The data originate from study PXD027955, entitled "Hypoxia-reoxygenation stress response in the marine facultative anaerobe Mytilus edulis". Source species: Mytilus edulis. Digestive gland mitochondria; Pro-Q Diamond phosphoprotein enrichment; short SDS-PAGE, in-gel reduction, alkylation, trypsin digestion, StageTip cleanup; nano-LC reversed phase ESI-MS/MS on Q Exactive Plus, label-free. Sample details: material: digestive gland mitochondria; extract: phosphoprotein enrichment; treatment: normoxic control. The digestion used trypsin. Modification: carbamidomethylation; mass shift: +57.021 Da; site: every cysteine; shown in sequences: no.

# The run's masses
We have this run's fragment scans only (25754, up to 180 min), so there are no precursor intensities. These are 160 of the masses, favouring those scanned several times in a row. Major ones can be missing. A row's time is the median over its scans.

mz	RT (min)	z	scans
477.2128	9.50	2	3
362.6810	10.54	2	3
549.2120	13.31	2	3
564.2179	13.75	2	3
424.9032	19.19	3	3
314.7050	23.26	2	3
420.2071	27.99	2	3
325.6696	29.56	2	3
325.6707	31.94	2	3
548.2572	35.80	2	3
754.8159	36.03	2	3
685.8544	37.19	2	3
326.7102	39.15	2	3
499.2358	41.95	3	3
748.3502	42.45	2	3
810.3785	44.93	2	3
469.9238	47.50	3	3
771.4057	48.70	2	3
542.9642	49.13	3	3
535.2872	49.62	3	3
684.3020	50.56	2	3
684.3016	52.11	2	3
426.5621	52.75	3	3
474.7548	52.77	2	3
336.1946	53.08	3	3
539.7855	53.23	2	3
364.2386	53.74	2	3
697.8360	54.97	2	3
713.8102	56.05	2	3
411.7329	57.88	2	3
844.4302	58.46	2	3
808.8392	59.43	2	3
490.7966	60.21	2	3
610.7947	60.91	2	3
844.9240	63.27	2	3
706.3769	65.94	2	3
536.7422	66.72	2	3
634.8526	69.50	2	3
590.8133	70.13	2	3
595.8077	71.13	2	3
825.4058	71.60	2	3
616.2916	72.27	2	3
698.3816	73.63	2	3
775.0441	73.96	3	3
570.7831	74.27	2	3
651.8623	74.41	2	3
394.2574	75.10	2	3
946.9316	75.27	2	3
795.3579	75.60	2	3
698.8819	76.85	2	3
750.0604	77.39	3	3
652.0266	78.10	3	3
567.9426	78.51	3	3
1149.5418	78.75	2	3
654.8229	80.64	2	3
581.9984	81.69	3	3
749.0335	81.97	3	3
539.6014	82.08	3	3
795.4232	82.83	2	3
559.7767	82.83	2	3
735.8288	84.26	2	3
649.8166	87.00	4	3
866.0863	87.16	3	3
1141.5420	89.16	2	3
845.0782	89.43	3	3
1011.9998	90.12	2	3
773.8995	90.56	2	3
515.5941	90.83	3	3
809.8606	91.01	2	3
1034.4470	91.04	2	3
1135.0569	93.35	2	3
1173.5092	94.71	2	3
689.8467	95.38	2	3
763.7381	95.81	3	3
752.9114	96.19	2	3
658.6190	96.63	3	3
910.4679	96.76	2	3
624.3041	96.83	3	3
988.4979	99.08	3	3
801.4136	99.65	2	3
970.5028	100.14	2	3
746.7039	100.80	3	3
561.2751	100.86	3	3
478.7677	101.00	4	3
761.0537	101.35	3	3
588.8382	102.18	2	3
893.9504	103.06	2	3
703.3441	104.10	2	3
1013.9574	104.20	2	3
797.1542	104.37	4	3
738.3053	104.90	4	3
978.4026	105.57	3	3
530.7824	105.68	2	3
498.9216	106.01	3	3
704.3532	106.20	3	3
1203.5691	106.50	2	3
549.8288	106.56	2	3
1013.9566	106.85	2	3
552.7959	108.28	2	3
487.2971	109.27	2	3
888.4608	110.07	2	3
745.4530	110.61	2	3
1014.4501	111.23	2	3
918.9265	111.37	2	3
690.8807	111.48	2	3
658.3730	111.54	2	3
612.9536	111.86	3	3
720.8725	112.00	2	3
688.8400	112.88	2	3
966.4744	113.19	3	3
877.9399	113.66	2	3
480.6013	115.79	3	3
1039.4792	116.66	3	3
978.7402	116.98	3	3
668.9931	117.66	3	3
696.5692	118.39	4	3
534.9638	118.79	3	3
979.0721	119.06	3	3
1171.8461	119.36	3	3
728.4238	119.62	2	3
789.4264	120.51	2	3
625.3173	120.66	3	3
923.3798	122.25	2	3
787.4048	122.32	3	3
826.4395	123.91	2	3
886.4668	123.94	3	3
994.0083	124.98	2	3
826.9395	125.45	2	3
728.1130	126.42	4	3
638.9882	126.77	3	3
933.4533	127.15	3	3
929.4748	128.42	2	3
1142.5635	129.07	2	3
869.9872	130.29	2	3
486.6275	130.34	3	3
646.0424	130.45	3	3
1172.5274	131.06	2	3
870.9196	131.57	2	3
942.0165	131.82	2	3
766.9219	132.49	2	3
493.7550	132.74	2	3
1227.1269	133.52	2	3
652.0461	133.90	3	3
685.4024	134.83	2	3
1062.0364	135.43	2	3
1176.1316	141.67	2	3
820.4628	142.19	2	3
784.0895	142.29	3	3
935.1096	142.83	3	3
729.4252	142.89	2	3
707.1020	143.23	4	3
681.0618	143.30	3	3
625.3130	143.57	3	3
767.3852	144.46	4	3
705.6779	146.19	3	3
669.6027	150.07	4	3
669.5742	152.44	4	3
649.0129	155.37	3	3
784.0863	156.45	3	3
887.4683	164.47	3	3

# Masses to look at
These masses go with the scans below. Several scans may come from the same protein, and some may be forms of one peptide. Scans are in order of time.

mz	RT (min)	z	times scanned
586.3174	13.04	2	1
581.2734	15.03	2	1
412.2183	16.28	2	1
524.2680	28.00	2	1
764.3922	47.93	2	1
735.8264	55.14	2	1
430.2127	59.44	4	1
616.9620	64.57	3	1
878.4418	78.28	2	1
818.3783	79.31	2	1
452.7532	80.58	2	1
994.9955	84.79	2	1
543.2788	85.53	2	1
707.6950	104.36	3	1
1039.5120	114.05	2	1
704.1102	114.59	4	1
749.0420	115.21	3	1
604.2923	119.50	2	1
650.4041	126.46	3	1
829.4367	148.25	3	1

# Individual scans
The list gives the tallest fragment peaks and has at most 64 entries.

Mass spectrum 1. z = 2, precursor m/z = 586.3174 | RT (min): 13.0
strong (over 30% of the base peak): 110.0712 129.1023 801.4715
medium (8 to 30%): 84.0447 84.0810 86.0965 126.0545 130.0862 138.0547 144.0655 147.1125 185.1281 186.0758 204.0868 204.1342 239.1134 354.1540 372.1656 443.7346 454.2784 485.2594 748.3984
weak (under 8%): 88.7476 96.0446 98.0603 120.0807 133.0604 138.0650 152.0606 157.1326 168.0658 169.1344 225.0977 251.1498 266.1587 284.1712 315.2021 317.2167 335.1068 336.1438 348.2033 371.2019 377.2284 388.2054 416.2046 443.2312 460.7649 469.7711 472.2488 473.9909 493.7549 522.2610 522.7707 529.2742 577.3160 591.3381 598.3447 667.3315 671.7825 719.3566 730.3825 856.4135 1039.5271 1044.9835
Putative peptide: IATHYITSHK via the M+1 peak
Est. probability: 99%
Alternatives: n/a
Source protein: non-specific serine/threonine protein kinase (MEDL_55897, A0A8S3UD62)
Labelled peaks:
- immonium K-NH3, 84.08
- immonium L/I, 86.10
- immonium H, 110.07
- y1-H2O, 129.10
- y1-NH3, 130.09
- y1, 147.11
- a2, 157.13
- b2, 185.13
- y2-H2O, 266.16
- y2, 284.17
- y3, 371.20
- y7^2, 443.23
- y7^2 iso1, 443.73
- y4, 472.25
- y8^2, 493.75
- y9^2, 529.27
- y6-H2O, 730.38
- y6, 748.40
- y9-H2O, 1039.53

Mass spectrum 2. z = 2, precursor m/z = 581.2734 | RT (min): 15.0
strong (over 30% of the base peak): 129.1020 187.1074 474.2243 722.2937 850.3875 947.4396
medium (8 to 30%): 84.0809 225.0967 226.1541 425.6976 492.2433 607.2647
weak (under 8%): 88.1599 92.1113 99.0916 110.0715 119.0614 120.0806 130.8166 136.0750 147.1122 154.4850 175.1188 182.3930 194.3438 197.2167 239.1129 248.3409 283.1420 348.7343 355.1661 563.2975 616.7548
Putative peptide: DVPKDDESTR
Est. probability: 99%
Alternatives: n/a
Source protein: Uncharacterized protein (MEDL_56639, A0A8S3UQH6)
Labelled peaks:
- immonium K-NH3, 84.08
- y1, 175.12
- a2, 187.11
- internal-PK, 226.15
- y7^2, 425.70
- y8^2, 474.22
- y4, 492.24
- y5, 607.26
- y6, 722.29
- y7, 850.39
- y8, 947.44

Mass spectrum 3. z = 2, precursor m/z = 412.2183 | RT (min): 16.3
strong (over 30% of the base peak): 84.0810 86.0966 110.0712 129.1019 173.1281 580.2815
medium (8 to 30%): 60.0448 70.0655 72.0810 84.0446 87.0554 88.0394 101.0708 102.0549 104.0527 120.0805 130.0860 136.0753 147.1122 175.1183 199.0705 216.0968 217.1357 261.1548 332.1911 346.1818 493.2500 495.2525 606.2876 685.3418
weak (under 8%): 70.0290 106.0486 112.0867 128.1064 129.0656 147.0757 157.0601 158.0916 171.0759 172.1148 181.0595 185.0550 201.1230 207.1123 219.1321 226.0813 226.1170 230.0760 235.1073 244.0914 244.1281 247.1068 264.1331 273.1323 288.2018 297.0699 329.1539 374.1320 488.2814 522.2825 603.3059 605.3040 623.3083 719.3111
Putative peptide: SIQYANK
Est. probability: 99%
Alternatives: n/a
Source protein: CYP20A (MEDL_27626, A0A8S3RXN7)
Labelled peaks:
- a1, 60.04
- immonium Q-NH3, 84.04
- immonium K-NH3, 84.08
- immonium L/I, 86.10
- immonium N, 87.06
- immonium Q, 101.07
- y1-H2O, 129.10
- y1-NH3, 130.09
- immonium Y, 136.08
- y1, 147.11
- a2, 173.13
- b2, 201.12
- y2-NH3, 244.13
- y2, 261.15
- y3, 332.19
- y4, 495.25
- y5-NH3, 606.29
- y5, 623.31

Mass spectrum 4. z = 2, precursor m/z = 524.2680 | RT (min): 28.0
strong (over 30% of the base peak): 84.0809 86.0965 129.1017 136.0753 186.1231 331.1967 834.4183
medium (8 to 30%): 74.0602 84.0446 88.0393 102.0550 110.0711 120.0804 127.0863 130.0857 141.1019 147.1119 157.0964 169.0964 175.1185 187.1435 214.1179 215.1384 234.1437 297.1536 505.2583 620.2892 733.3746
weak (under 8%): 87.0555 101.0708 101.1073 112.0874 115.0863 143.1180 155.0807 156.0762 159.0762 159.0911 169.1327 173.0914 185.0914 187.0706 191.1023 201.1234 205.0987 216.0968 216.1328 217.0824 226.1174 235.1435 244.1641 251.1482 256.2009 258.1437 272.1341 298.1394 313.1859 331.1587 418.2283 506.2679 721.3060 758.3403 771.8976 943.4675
Putative peptide: NVTIDSSPSK
Est. probability: 99%
Alternatives: n/a
Source protein: TBC1D8_9 (MEDL_35281, A0A8S3SZ06)
Labelled peaks:
- immonium T, 74.06
- immonium K-NH3, 84.08
- immonium L/I, 86.10
- a1, 87.06
- immonium D, 88.04
- immonium K, 101.11
- y1-H2O, 129.10
- y1-NH3, 130.09
- y1, 147.11
- internal-SP-CO, 157.10
- internal-SP, 185.09
- a2, 186.12
- internal-TI-CO, 187.14
- internal-VT, 201.12
- b2, 214.12
- internal-TI, 215.14
- y2-H2O, 216.13
- y2, 234.14
- b3-H2O, 297.15
- b3-NH3, 298.14
- y3-H2O, 313.19
- y3, 331.20
- y4, 418.23
- y5, 505.26
- y6, 620.29
- y7, 733.37
- y8, 834.42

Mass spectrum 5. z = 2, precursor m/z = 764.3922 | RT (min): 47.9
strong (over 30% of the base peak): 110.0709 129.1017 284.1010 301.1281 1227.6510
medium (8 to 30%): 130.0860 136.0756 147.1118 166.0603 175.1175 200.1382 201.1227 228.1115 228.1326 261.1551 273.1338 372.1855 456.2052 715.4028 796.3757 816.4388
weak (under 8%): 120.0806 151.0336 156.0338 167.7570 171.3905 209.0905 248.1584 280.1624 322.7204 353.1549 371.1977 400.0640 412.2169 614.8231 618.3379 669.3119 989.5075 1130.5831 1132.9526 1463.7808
Putative peptide: YHPTVNPTADAITK
Est. probability: 90%
Alternatives: n/a
Source protein: J domain-containing protein (MEDL_1319, A0A8S3PPS7)
Labelled peaks:
- immonium H, 110.07
- y1-H2O, 129.10
- y1-NH3, 130.09
- immonium Y, 136.08
- y1, 147.11
- internal-TV, 201.12
- y2, 248.16
- a2, 273.13
- b2, 301.13
- internal-PTVN, 412.22
- internal-PTADA, 456.21
- y6, 618.34
- y8, 816.44
- y11, 1130.58
- y12, 1227.65

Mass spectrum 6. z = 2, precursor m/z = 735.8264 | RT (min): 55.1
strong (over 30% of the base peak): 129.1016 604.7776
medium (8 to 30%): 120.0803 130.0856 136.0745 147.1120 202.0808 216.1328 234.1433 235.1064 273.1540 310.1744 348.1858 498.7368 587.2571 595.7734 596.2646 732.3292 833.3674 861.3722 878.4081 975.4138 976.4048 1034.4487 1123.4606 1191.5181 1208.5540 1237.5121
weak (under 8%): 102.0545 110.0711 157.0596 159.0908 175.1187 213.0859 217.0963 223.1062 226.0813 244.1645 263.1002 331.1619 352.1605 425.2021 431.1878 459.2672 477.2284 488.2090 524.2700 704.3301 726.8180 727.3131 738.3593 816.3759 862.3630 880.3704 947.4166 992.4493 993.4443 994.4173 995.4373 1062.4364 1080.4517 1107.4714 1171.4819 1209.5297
Putative peptide: FDPDRFSEENSK
Est. probability: 99%
Alternatives: n/a
Source protein: CYP20A (MEDL_27626, A0A8S3RXN7)
Labelled peaks:
- immonium E, 102.05
- immonium F, 120.08
- y1-H2O, 129.10
- y1-NH3, 130.09
- y1, 147.11
- internal-DP, 213.09
- y2-H2O, 216.13
- y2, 234.14
- a2, 235.11
- b2, 263.10
- y3-NH3, 331.16
- y3, 348.19
- y4, 477.23
- y8^2, 498.74
- y10-H2O^2, 595.77
- y10-NH3^2, 596.26
- y10^2, 604.78
- precursor-H2O^2, 726.82
- precursor-NH3^2, 727.31
- internal-PDRFSE, 732.33
- b8-H2O, 976.40
- b8, 994.42
- b9, 1123.46
- y10-NH3, 1191.52
- y10, 1208.55
- b10, 1237.51
Probable co-eluting peptide: SGGVDNGM(+15.99)DVVDYK, 2+, precursor 736.32. Ions: b3 202.08, y2 310.17, y3 425.20, y4 524.27, y6 738.36, y10 1171.48

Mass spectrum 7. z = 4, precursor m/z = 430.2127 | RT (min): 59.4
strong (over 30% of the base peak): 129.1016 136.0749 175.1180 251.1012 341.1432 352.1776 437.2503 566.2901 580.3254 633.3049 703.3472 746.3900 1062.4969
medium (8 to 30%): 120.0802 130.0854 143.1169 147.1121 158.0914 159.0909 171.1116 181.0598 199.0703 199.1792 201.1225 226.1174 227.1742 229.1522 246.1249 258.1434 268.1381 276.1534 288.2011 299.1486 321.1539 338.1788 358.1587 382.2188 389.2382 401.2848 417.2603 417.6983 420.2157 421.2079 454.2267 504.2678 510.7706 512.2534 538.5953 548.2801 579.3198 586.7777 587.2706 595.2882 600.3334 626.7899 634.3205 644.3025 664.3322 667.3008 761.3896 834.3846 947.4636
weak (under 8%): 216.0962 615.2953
Putative peptide: SQSKPQDIMHEVYR
Est. probability: 99%
Alternatives: n/a
Source protein: non-specific serine/threonine protein kinase (MEDL_55897, A0A8S3UD62)
Labelled peaks:
- immonium Y, 136.07
- y1-NH3, 158.09
- y1, 175.12
- b2-NH3, 199.07
- b2, 216.10
- y2-NH3, 321.15
- y2, 338.18
- internal-PQD, 341.14
- y5^2, 352.18
- y6^2, 417.70
- y3-NH3, 420.22
- y3, 437.25
- internal-PQDI, 454.23
- y4-H2O, 548.28
- y4, 566.29
- y9-H2O^2, 586.78
- y9-NH3^2, 587.27
- y10^2, 644.30
- y5, 703.35
- y6, 834.38
- y7, 947.46
- y8, 1062.50

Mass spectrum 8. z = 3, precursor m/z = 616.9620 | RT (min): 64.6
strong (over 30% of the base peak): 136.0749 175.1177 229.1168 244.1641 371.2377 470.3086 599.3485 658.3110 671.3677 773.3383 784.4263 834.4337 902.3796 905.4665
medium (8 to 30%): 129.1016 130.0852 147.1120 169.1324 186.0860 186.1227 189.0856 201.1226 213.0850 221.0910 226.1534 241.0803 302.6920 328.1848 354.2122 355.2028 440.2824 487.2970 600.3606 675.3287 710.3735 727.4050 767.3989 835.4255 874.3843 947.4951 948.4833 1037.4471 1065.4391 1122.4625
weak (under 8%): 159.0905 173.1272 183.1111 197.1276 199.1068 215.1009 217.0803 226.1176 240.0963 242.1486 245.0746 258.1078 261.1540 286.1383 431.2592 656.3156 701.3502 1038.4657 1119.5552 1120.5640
Putative peptide: GRESLDDEYGQEVPVR
Est. probability: 99%
Alternatives: n/a
Source protein: 5'-AMP-activated protein kinase subunit beta-1 (MEDL_69227, A0A8S3VSW5)
Labelled peaks:
- immonium Y, 136.07
- internal-VP-CO, 169.13
- internal-SL-CO, 173.13
- y1, 175.12
- internal-SL-H2O, 183.11
- internal-GQ, 186.09
- y3^2, 186.12
- internal-ES-CO, 189.09
- internal-VP, 197.13
- internal-SL, 201.12
- internal-ES, 217.08
- internal-YG, 221.09
- internal-LD, 229.12
- internal-QE-H2O, 240.10
- internal-DE, 245.07
- internal-QE, 258.11
- y3-NH3, 354.21
- y6-H2O^2, 355.20
- y3, 371.24
- y4, 470.31
- y5, 599.35
- b6, 658.31
- y6-NH3, 710.37
- y6, 727.41
- y7-NH3, 767.40
- b7, 773.34
- y7, 784.43
- a8, 874.38
- b8, 902.38
- y8, 947.50
- a9, 1037.45
- b9, 1065.44
- b10, 1122.46

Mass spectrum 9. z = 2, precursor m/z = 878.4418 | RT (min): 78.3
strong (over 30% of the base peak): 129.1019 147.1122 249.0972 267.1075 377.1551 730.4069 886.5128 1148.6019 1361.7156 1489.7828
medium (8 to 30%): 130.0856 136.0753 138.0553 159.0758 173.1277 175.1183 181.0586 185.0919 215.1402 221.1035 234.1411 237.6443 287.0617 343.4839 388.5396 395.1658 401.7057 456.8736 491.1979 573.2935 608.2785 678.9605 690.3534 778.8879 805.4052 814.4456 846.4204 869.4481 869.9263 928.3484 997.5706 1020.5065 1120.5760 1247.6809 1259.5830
Putative peptide: EHQNVFDRPPELFK
Est. probability: 99%
Alternatives: n/a
Source protein: CYP20A (MEDL_27626, A0A8S3RXN7)
Labelled peaks:
- y1-H2O, 129.10
- y1-NH3, 130.09
- y1, 147.11
- b2-H2O, 249.10
- b2, 267.11
- b3-H2O, 377.16
- b3, 395.17
- b4-H2O, 491.20
- b5, 608.28
- y6, 730.41
- precursor-H2O^2, 869.45
- precursor-NH3^2, 869.93
- y7, 886.51
- y9, 1148.60
- y10, 1247.68
- y11, 1361.72
- y12, 1489.78

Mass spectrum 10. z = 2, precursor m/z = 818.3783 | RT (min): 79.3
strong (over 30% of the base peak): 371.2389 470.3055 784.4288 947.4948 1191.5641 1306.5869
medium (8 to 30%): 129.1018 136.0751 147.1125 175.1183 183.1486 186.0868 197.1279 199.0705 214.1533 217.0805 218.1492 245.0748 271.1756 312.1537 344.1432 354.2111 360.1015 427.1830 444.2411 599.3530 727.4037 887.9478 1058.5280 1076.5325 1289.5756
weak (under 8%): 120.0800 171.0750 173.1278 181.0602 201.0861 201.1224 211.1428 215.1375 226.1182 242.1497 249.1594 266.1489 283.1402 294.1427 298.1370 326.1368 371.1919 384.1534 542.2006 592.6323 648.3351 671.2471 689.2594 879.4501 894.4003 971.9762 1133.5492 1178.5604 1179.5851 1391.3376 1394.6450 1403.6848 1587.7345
Compared with scan 8, the neutral mass is about 213.12 Da lighter. Shared peaks include scan 8's y1, y3, y4, y5, y6, y7 and y8. Moved by the same mass: scan 8's b8 to 689.26 (b6 here).
Putative peptide: ESLDDEYGQEVPVR
Est. probability: 99%
Alternatives: n/a
Source protein: 5'-AMP-activated protein kinase subunit beta-1 (MEDL_69227, A0A8S3VSW5)
Labelled peaks:
- immonium Y, 136.08
- internal-SL-CO, 173.13
- y1, 175.12
- internal-GQ, 186.09
- internal-VP, 197.13
- b2-H2O, 199.07
- internal-SL, 201.12
- b2, 217.08
- internal-DE, 245.07
- b3-H2O, 312.15
- internal-LDD, 344.14
- y3-NH3, 354.21
- internal-DDE, 360.10
- y3, 371.24
- b4-H2O, 427.18
- y4, 470.31
- b5-H2O, 542.20
- y5, 599.35
- b6-H2O, 671.25
- b6, 689.26
- y6, 727.40
- y7, 784.43
- y8, 947.49
- y9-H2O, 1058.53
- y9, 1076.53
- y10, 1191.56
- y11-NH3, 1289.58
- y11, 1306.59

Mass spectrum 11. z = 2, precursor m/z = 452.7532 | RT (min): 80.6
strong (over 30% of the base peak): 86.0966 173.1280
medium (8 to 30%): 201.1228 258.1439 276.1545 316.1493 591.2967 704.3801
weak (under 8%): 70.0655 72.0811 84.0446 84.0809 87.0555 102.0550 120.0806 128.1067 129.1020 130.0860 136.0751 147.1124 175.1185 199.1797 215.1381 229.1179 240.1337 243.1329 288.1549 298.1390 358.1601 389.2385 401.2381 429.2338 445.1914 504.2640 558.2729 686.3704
Putative peptide: SLLSDIEK
Est. probability: 99%
Alternatives: n/a
Source protein: Uncharacterized protein (MEDL_56639, A0A8S3UQH6)
Labelled peaks:
- immonium E-H2O, 84.04
- immonium K-NH3, 84.08
- immonium L/I, 86.10
- immonium E, 102.06
- y1-H2O, 129.10
- y1-NH3, 130.09
- y1, 147.11
- a2, 173.13
- b2, 201.12
- internal-IE-CO, 215.14
- internal-DI, 229.12
- internal-IE, 243.13
- y2-H2O, 258.14
- y2, 276.15
- internal-LSD-H2O, 298.14
- internal-LSD, 316.15
- internal-DIE, 358.16
- y3, 389.24
- b4, 401.24
- internal-LLSD, 429.23
- internal-SDIE, 445.19
- y4, 504.26
- y5, 591.30
- y6-H2O, 686.37
- y6, 704.38

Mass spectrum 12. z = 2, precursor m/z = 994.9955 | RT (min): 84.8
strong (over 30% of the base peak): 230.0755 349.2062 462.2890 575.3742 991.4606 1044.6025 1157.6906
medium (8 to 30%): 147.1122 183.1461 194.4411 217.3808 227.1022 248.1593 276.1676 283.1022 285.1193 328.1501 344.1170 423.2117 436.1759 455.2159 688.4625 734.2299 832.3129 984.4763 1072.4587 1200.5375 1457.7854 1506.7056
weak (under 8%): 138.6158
Putative peptide: NDNTSGNELGNNALIITTK
Est. probability: 99%
Alternatives: n/a
Source protein: TBC1D8_9 (MEDL_35281, A0A8S3SZ06)
Labelled peaks:
- y1, 147.11
- b2, 230.08
- y2, 248.16
- b3, 344.12
- y3, 349.21
- y4, 462.29
- y5, 575.37
- y6, 688.46
- b8, 832.31
- y10, 1044.60
- y11, 1157.69
- y14, 1457.79

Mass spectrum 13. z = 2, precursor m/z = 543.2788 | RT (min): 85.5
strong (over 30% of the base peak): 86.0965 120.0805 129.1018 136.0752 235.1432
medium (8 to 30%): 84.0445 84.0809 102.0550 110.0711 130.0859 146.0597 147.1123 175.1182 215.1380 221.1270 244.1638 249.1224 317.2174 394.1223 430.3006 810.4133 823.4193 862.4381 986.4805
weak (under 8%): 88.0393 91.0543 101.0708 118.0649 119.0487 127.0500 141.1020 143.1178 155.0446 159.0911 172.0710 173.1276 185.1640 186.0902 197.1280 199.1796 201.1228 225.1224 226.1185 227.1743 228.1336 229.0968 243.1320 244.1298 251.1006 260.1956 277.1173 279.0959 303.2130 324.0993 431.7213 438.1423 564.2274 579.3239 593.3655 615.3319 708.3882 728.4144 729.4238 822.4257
Putative peptide: VYDDYLGLK
Est. probability: 99%
Alternatives: n/a
Source protein: J domain-containing protein (MEDL_1319, A0A8S3PPS7)
Labelled peaks:
- immonium K-NH3, 84.08
- immonium L/I, 86.10
- immonium D, 88.04
- y1-H2O, 129.10
- y1-NH3, 130.09
- immonium Y, 136.08
- y1, 147.11
- a2, 235.14
- internal-YD-CO, 251.10
- y2, 260.20
- internal-YD, 279.10
- y3, 317.22
- internal-YDD, 394.12
- y4, 430.30
- y5, 593.37
- y6, 708.39
- y7, 823.42
- y8, 986.48

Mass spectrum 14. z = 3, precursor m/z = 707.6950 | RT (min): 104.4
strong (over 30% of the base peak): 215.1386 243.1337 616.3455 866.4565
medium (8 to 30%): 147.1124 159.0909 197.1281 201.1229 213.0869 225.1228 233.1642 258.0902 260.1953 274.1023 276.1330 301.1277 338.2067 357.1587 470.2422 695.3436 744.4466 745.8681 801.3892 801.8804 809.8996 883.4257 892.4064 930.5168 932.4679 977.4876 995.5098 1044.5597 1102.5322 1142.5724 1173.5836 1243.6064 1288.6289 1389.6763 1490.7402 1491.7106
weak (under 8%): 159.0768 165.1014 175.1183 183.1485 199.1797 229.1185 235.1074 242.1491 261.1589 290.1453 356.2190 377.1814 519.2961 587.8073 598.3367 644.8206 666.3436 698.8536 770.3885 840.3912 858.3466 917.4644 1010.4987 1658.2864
Putative peptide: ELLFQTTDENWKPCVIK
Est. probability: 99%
Alternatives: n/a
Source protein: VPS13A_C (MEDL_35126, A0A8S3ST88)
Labelled peaks:
- y1, 147.11
- immonium W, 159.09
- a2, 215.14
- b2-H2O, 225.12
- internal-LF-CO, 233.16
- b2, 243.13
- internal-PC, 258.09
- y2, 260.20
- internal-LF, 261.16
- internal-FQ, 276.13
- internal-NW, 301.13
- b3-H2O, 338.21
- b3, 356.22
- internal-PCV, 357.16
- internal-FQT, 377.18
- internal-PCVI, 470.24
- y4, 519.30
- y5, 616.35
- y10^2, 644.82
- y11^2, 695.34
- y6, 744.45
- y12^2, 745.87
- y13-NH3^2, 801.39
- b13^2, 801.88
- y13^2, 809.90
- y14^2, 883.43
- y7, 930.52
- y8, 1044.56
- y10, 1288.63
- y11, 1389.68
- y12, 1490.74

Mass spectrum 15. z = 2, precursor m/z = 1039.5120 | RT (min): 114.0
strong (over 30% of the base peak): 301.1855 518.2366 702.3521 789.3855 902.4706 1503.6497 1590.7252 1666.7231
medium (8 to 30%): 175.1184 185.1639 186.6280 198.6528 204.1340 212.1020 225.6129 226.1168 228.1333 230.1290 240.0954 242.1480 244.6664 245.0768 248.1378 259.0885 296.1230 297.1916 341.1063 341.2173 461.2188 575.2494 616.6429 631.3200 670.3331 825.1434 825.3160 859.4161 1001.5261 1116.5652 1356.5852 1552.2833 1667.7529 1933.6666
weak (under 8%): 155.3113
Putative peptide: IVQFGDSSQDVISALGCPGK
Est. probability: 99%
Alternatives: n/a
Source protein: UPF0183 protein C16orf70 homolog,UPF0183 protein CG7083,UPF0183 protein C16orf70 (MEDL_50813, A0A8S3TWT3)
Labelled peaks:
- a2, 185.16
- y2, 204.13
- internal-VQ, 228.13
- internal-ALG, 242.15
- y3, 301.19
- b3, 341.22
- y4, 461.22
- y5, 518.24
- y6, 631.32
- y7, 702.35
- y8, 789.39
- y9, 902.47
- y10, 1001.53
- y11, 1116.57
- y16, 1590.73

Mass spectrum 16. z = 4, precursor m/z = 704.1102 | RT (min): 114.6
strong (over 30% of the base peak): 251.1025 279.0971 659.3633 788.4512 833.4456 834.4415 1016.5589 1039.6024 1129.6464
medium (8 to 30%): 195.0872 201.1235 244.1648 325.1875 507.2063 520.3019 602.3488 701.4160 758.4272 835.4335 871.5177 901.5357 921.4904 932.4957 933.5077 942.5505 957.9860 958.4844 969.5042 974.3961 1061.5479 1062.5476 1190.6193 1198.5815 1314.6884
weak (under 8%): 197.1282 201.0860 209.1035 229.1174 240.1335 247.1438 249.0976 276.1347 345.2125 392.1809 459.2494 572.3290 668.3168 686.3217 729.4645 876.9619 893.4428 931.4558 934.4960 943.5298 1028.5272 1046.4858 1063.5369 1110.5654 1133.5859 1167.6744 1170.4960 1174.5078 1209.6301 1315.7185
Putative peptide: SIAEEEKEEEPVQFQPALVSLFHR via the M+1 peak
Est. probability: 90%
Alternatives: n/a
Source protein: TBC1D8_9 (MEDL_35281, A0A8S3SZ06)
Labelled peaks:
- b2, 201.12
- a3, 244.16
- internal-PVQ, 325.19
- y3, 459.25
- y9^2, 520.30
- y4, 572.33
- y5, 659.36
- y6, 758.43
- y7, 871.52
- y8, 942.55
- y9, 1039.60
- y19-NH3^2, 1133.59
- y10, 1167.67
- b10, 1174.51

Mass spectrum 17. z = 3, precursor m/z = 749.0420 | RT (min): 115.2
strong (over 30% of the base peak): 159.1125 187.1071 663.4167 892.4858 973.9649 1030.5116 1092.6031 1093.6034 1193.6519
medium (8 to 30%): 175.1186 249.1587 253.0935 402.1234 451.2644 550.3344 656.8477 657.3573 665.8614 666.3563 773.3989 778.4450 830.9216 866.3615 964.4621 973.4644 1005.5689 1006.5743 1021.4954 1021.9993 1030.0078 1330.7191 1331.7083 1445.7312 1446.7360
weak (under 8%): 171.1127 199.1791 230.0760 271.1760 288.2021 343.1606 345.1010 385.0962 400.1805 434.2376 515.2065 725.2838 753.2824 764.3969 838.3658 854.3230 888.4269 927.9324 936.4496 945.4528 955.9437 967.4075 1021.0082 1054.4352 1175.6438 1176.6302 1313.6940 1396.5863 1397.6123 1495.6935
Putative peptide: SVLGNDDVDHTSINDLVYLR
Est. probability: 99%
Alternatives: n/a
Source protein: CYP20A (MEDL_27626, A0A8S3RXN7)
Labelled peaks:
- a2, 159.11
- internal-LG, 171.11
- y1, 175.12
- b2, 187.11
- internal-ND, 230.08
- internal-DH, 253.09
- y2-NH3, 271.18
- y2, 288.20
- internal-IND, 343.16
- internal-NDD, 345.10
- internal-LGND, 400.18
- internal-GNDD, 402.12
- y3-NH3, 434.24
- y3, 451.26
- y4, 550.33
- y11-H2O^2, 656.85
- y5, 663.42
- y11^2, 665.86
- y13-NH3^2, 764.40
- y6, 778.45
- y7, 892.49
- y16-NH3^2, 936.45
- y17-H2O^2, 964.46
- y17^2, 973.46
- y17^2 iso1, 973.96
- y8, 1005.57
- y8 iso1, 1006.57
- y18-H2O^2, 1021.01
- y18-NH3^2, 1021.50
- y18-NH3^2 iso1, 1022.00
- y18^2, 1030.01
- y18^2 iso1, 1030.51
- y9, 1092.60
- y9 iso1, 1093.60
- y10-H2O, 1175.64
- y10-NH3, 1176.63
- y10, 1193.65
- y11-NH3, 1313.69
- y11, 1330.72
- y12, 1445.73
- y12 iso1, 1446.74

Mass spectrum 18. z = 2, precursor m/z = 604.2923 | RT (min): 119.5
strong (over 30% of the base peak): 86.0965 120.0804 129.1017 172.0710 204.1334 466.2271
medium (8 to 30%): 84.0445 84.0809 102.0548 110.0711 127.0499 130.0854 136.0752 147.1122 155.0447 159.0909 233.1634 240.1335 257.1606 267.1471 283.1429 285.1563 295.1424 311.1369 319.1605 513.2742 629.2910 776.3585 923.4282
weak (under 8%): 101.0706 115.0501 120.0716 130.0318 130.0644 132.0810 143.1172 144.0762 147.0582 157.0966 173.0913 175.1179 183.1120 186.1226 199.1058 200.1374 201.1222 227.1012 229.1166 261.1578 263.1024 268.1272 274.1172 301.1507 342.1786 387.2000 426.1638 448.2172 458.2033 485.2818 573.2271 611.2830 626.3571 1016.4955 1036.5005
Putative peptide: GNIFFYFDGK
Est. probability: 99%
Alternatives: n/a
Source protein: Uncharacterized protein (MEDL_56639, A0A8S3UQH6)
Labelled peaks:
- immonium K-NH3, 84.08
- immonium L/I, 86.10
- immonium F, 120.08
- y1-H2O, 129.10
- y1-NH3, 130.09
- immonium Y, 136.08
- a2, 144.08
- y1, 147.11
- b2-NH3, 155.04
- b2, 172.07
- y2-H2O, 186.12
- y2, 204.13
- internal-IF-CO, 233.16
- a3, 257.16
- internal-IF, 261.16
- internal-FD, 263.10
- b3-H2O, 267.15
- b3-NH3, 268.13
- internal-FY-CO, 283.14
- b3, 285.16
- internal-FF, 295.14
- y3-H2O, 301.15
- internal-FY, 311.14
- y3, 319.16
- internal-YFD, 426.16
- y4-H2O, 448.22
- internal-FFY, 458.20
- y4, 466.23
- y5-H2O, 611.28
- y5, 629.29
- y6, 776.36
- y7, 923.43
- y8, 1036.50

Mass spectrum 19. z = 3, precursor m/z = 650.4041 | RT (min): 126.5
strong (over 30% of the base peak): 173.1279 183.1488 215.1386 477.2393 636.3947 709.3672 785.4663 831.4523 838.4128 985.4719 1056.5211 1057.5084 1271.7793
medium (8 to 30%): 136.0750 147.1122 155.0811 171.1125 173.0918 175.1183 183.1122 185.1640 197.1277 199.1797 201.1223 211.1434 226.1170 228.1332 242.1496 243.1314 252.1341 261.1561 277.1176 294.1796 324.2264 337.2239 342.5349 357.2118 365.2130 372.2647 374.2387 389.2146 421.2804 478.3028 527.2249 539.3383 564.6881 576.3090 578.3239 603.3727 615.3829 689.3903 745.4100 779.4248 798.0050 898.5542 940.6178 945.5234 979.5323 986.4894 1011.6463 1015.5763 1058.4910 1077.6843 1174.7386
Putative peptide: VTGPPILPPHLLQVILNK
Est. probability: 98%
Alternatives: n/a
Source protein: 5'-AMP-activated protein kinase subunit beta-1 (MEDL_69227, A0A8S3VSW5)
Labelled peaks:
- y1, 147.11
- a2, 173.13
- b2-H2O, 183.11
- b2, 201.12
- internal-GPP, 252.13
- y2, 261.16
- internal-PIL, 324.23
- y3-NH3, 357.21
- y3, 374.24
- internal-PPIL, 421.28
- y9^2, 539.34
- y15^3, 564.69
- internal-PPILPP, 615.38
- y11^2, 636.39
- y14^2, 798.01
- y8, 940.62
- y9, 1077.68
- y10, 1174.74
- y11, 1271.78

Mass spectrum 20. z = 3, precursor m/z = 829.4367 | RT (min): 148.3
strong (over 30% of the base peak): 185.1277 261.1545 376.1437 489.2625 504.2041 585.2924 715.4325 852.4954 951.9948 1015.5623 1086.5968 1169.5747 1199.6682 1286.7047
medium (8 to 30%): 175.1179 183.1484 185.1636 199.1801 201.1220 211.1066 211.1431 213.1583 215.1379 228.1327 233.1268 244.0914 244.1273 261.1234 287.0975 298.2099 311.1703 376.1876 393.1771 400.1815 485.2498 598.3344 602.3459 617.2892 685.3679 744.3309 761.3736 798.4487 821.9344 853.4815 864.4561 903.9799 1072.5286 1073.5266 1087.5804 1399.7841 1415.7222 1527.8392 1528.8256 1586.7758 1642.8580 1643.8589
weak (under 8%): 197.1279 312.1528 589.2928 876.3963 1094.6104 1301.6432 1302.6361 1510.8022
Putative peptide: ALLNGDPYDQLSIAYHLILDNK
Est. probability: 99%
Alternatives: n/a
Source protein: non-specific serine/threonine protein kinase (MEDL_55897, A0A8S3UD62)
Labelled peaks:
- b2, 185.13
- y2-NH3, 244.13
- y2, 261.15
- internal-NGD, 287.10
- b3, 298.21
- y3, 376.19
- internal-LNGD, 400.18
- internal-IAYH, 485.25
- y4, 489.26
- internal-PYDQ, 504.20
- y5, 602.35
- internal-PYDQL, 617.29
- y6, 715.43
- y14^2, 821.93
- y7, 852.50
- y16^2, 951.99
- y8, 1015.56
- y9, 1086.60
- y10, 1199.67
- y11, 1286.70
- y12, 1399.78
- y13-NH3, 1510.80
- y13, 1527.84
- y14, 1642.86

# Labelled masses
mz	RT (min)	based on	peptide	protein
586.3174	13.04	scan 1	IATHYITSHK via the M+1 peak	non-specific serine/threonine protein kinase (A0A8S3UD62)
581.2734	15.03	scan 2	DVPKDDESTR	Uncharacterized protein (A0A8S3UQH6)
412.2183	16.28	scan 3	SIQYANK	CYP20A (A0A8S3RXN7)
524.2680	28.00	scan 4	NVTIDSSPSK	TBC1D8_9 (A0A8S3SZ06)
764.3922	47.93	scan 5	YHPTVNPTADAITK	J domain-containing protein (A0A8S3PPS7)
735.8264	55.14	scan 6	FDPDRFSEENSK	CYP20A (A0A8S3RXN7)
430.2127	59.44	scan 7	SQSKPQDIMHEVYR	non-specific serine/threonine protein kinase (A0A8S3UD62)
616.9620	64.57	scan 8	GRESLDDEYGQEVPVR	5'-AMP-activated protein kinase subunit beta-1 (A0A8S3VSW5)
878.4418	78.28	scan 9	EHQNVFDRPPELFK	CYP20A (A0A8S3RXN7)
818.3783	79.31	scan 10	ESLDDEYGQEVPVR	5'-AMP-activated protein kinase subunit beta-1 (A0A8S3VSW5)
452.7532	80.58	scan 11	SLLSDIEK	Uncharacterized protein (A0A8S3UQH6)
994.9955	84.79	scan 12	NDNTSGNELGNNALIITTK	TBC1D8_9 (A0A8S3SZ06)
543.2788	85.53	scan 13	VYDDYLGLK	J domain-containing protein (A0A8S3PPS7)
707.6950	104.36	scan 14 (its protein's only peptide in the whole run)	ELLFQTTDENWKPCVIK	VPS13A_C (A0A8S3ST88) (rests on one peptide)
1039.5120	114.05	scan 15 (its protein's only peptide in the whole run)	IVQFGDSSQDVISALGCPGK	UPF0183 protein C16orf70 homolog,UPF0183 protein CG7083,UPF0183 protein C16orf70 (A0A8S3TWT3) (rests on one peptide)
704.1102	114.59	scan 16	SIAEEEKEEEPVQFQPALVSLFHR via the M+1 peak	TBC1D8_9 (A0A8S3SZ06)
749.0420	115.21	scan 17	SVLGNDDVDHTSINDLVYLR	CYP20A (A0A8S3RXN7)
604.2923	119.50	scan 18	GNIFFYFDGK	Uncharacterized protein (A0A8S3UQH6)
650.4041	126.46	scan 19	VTGPPILPPHLLQVILNK	5'-AMP-activated protein kinase subunit beta-1 (A0A8S3VSW5)
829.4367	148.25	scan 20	ALLNGDPYDQLSIAYHLILDNK	non-specific serine/threonine protein kinase (A0A8S3UD62)

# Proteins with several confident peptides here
- Scans 1, 7 and 20: 3 peptides of non-specific serine/threonine protein kinase (MEDL_55897, A0A8S3UD62). These scans cover residues 33-42, 311-332 and 420-433 of its 605 residues.
- Scans 2, 11 and 18: 3 peptides of Uncharacterized protein (MEDL_56639, A0A8S3UQH6). These scans cover residues 10-17, 67-76 and 136-145 of its 794 residues.
- Scans 3, 6, 9 and 17: 4 peptides of CYP20A (MEDL_27626, A0A8S3RXN7). These scans cover residues 89-102, 112-118, 311-330 and 387-398 of its 468 residues.
- Scans 4, 12 and 16: 3 peptides of TBC1D8_9 (MEDL_35281, A0A8S3SZ06). These scans cover residues 366-384, 424-447 and 1158-1167 of its 1288 residues.
- Scans 5 and 13: 2 peptides of J domain-containing protein (MEDL_1319, A0A8S3PPS7). These scans cover residues 79-92 and 111-119 of its 200 residues.
- Scans 8, 10 and 19: 3 peptides of 5'-AMP-activated protein kinase subunit beta-1 (MEDL_69227, A0A8S3VSW5). These scans cover residues 209-224 and 230-247 of its 300 residues.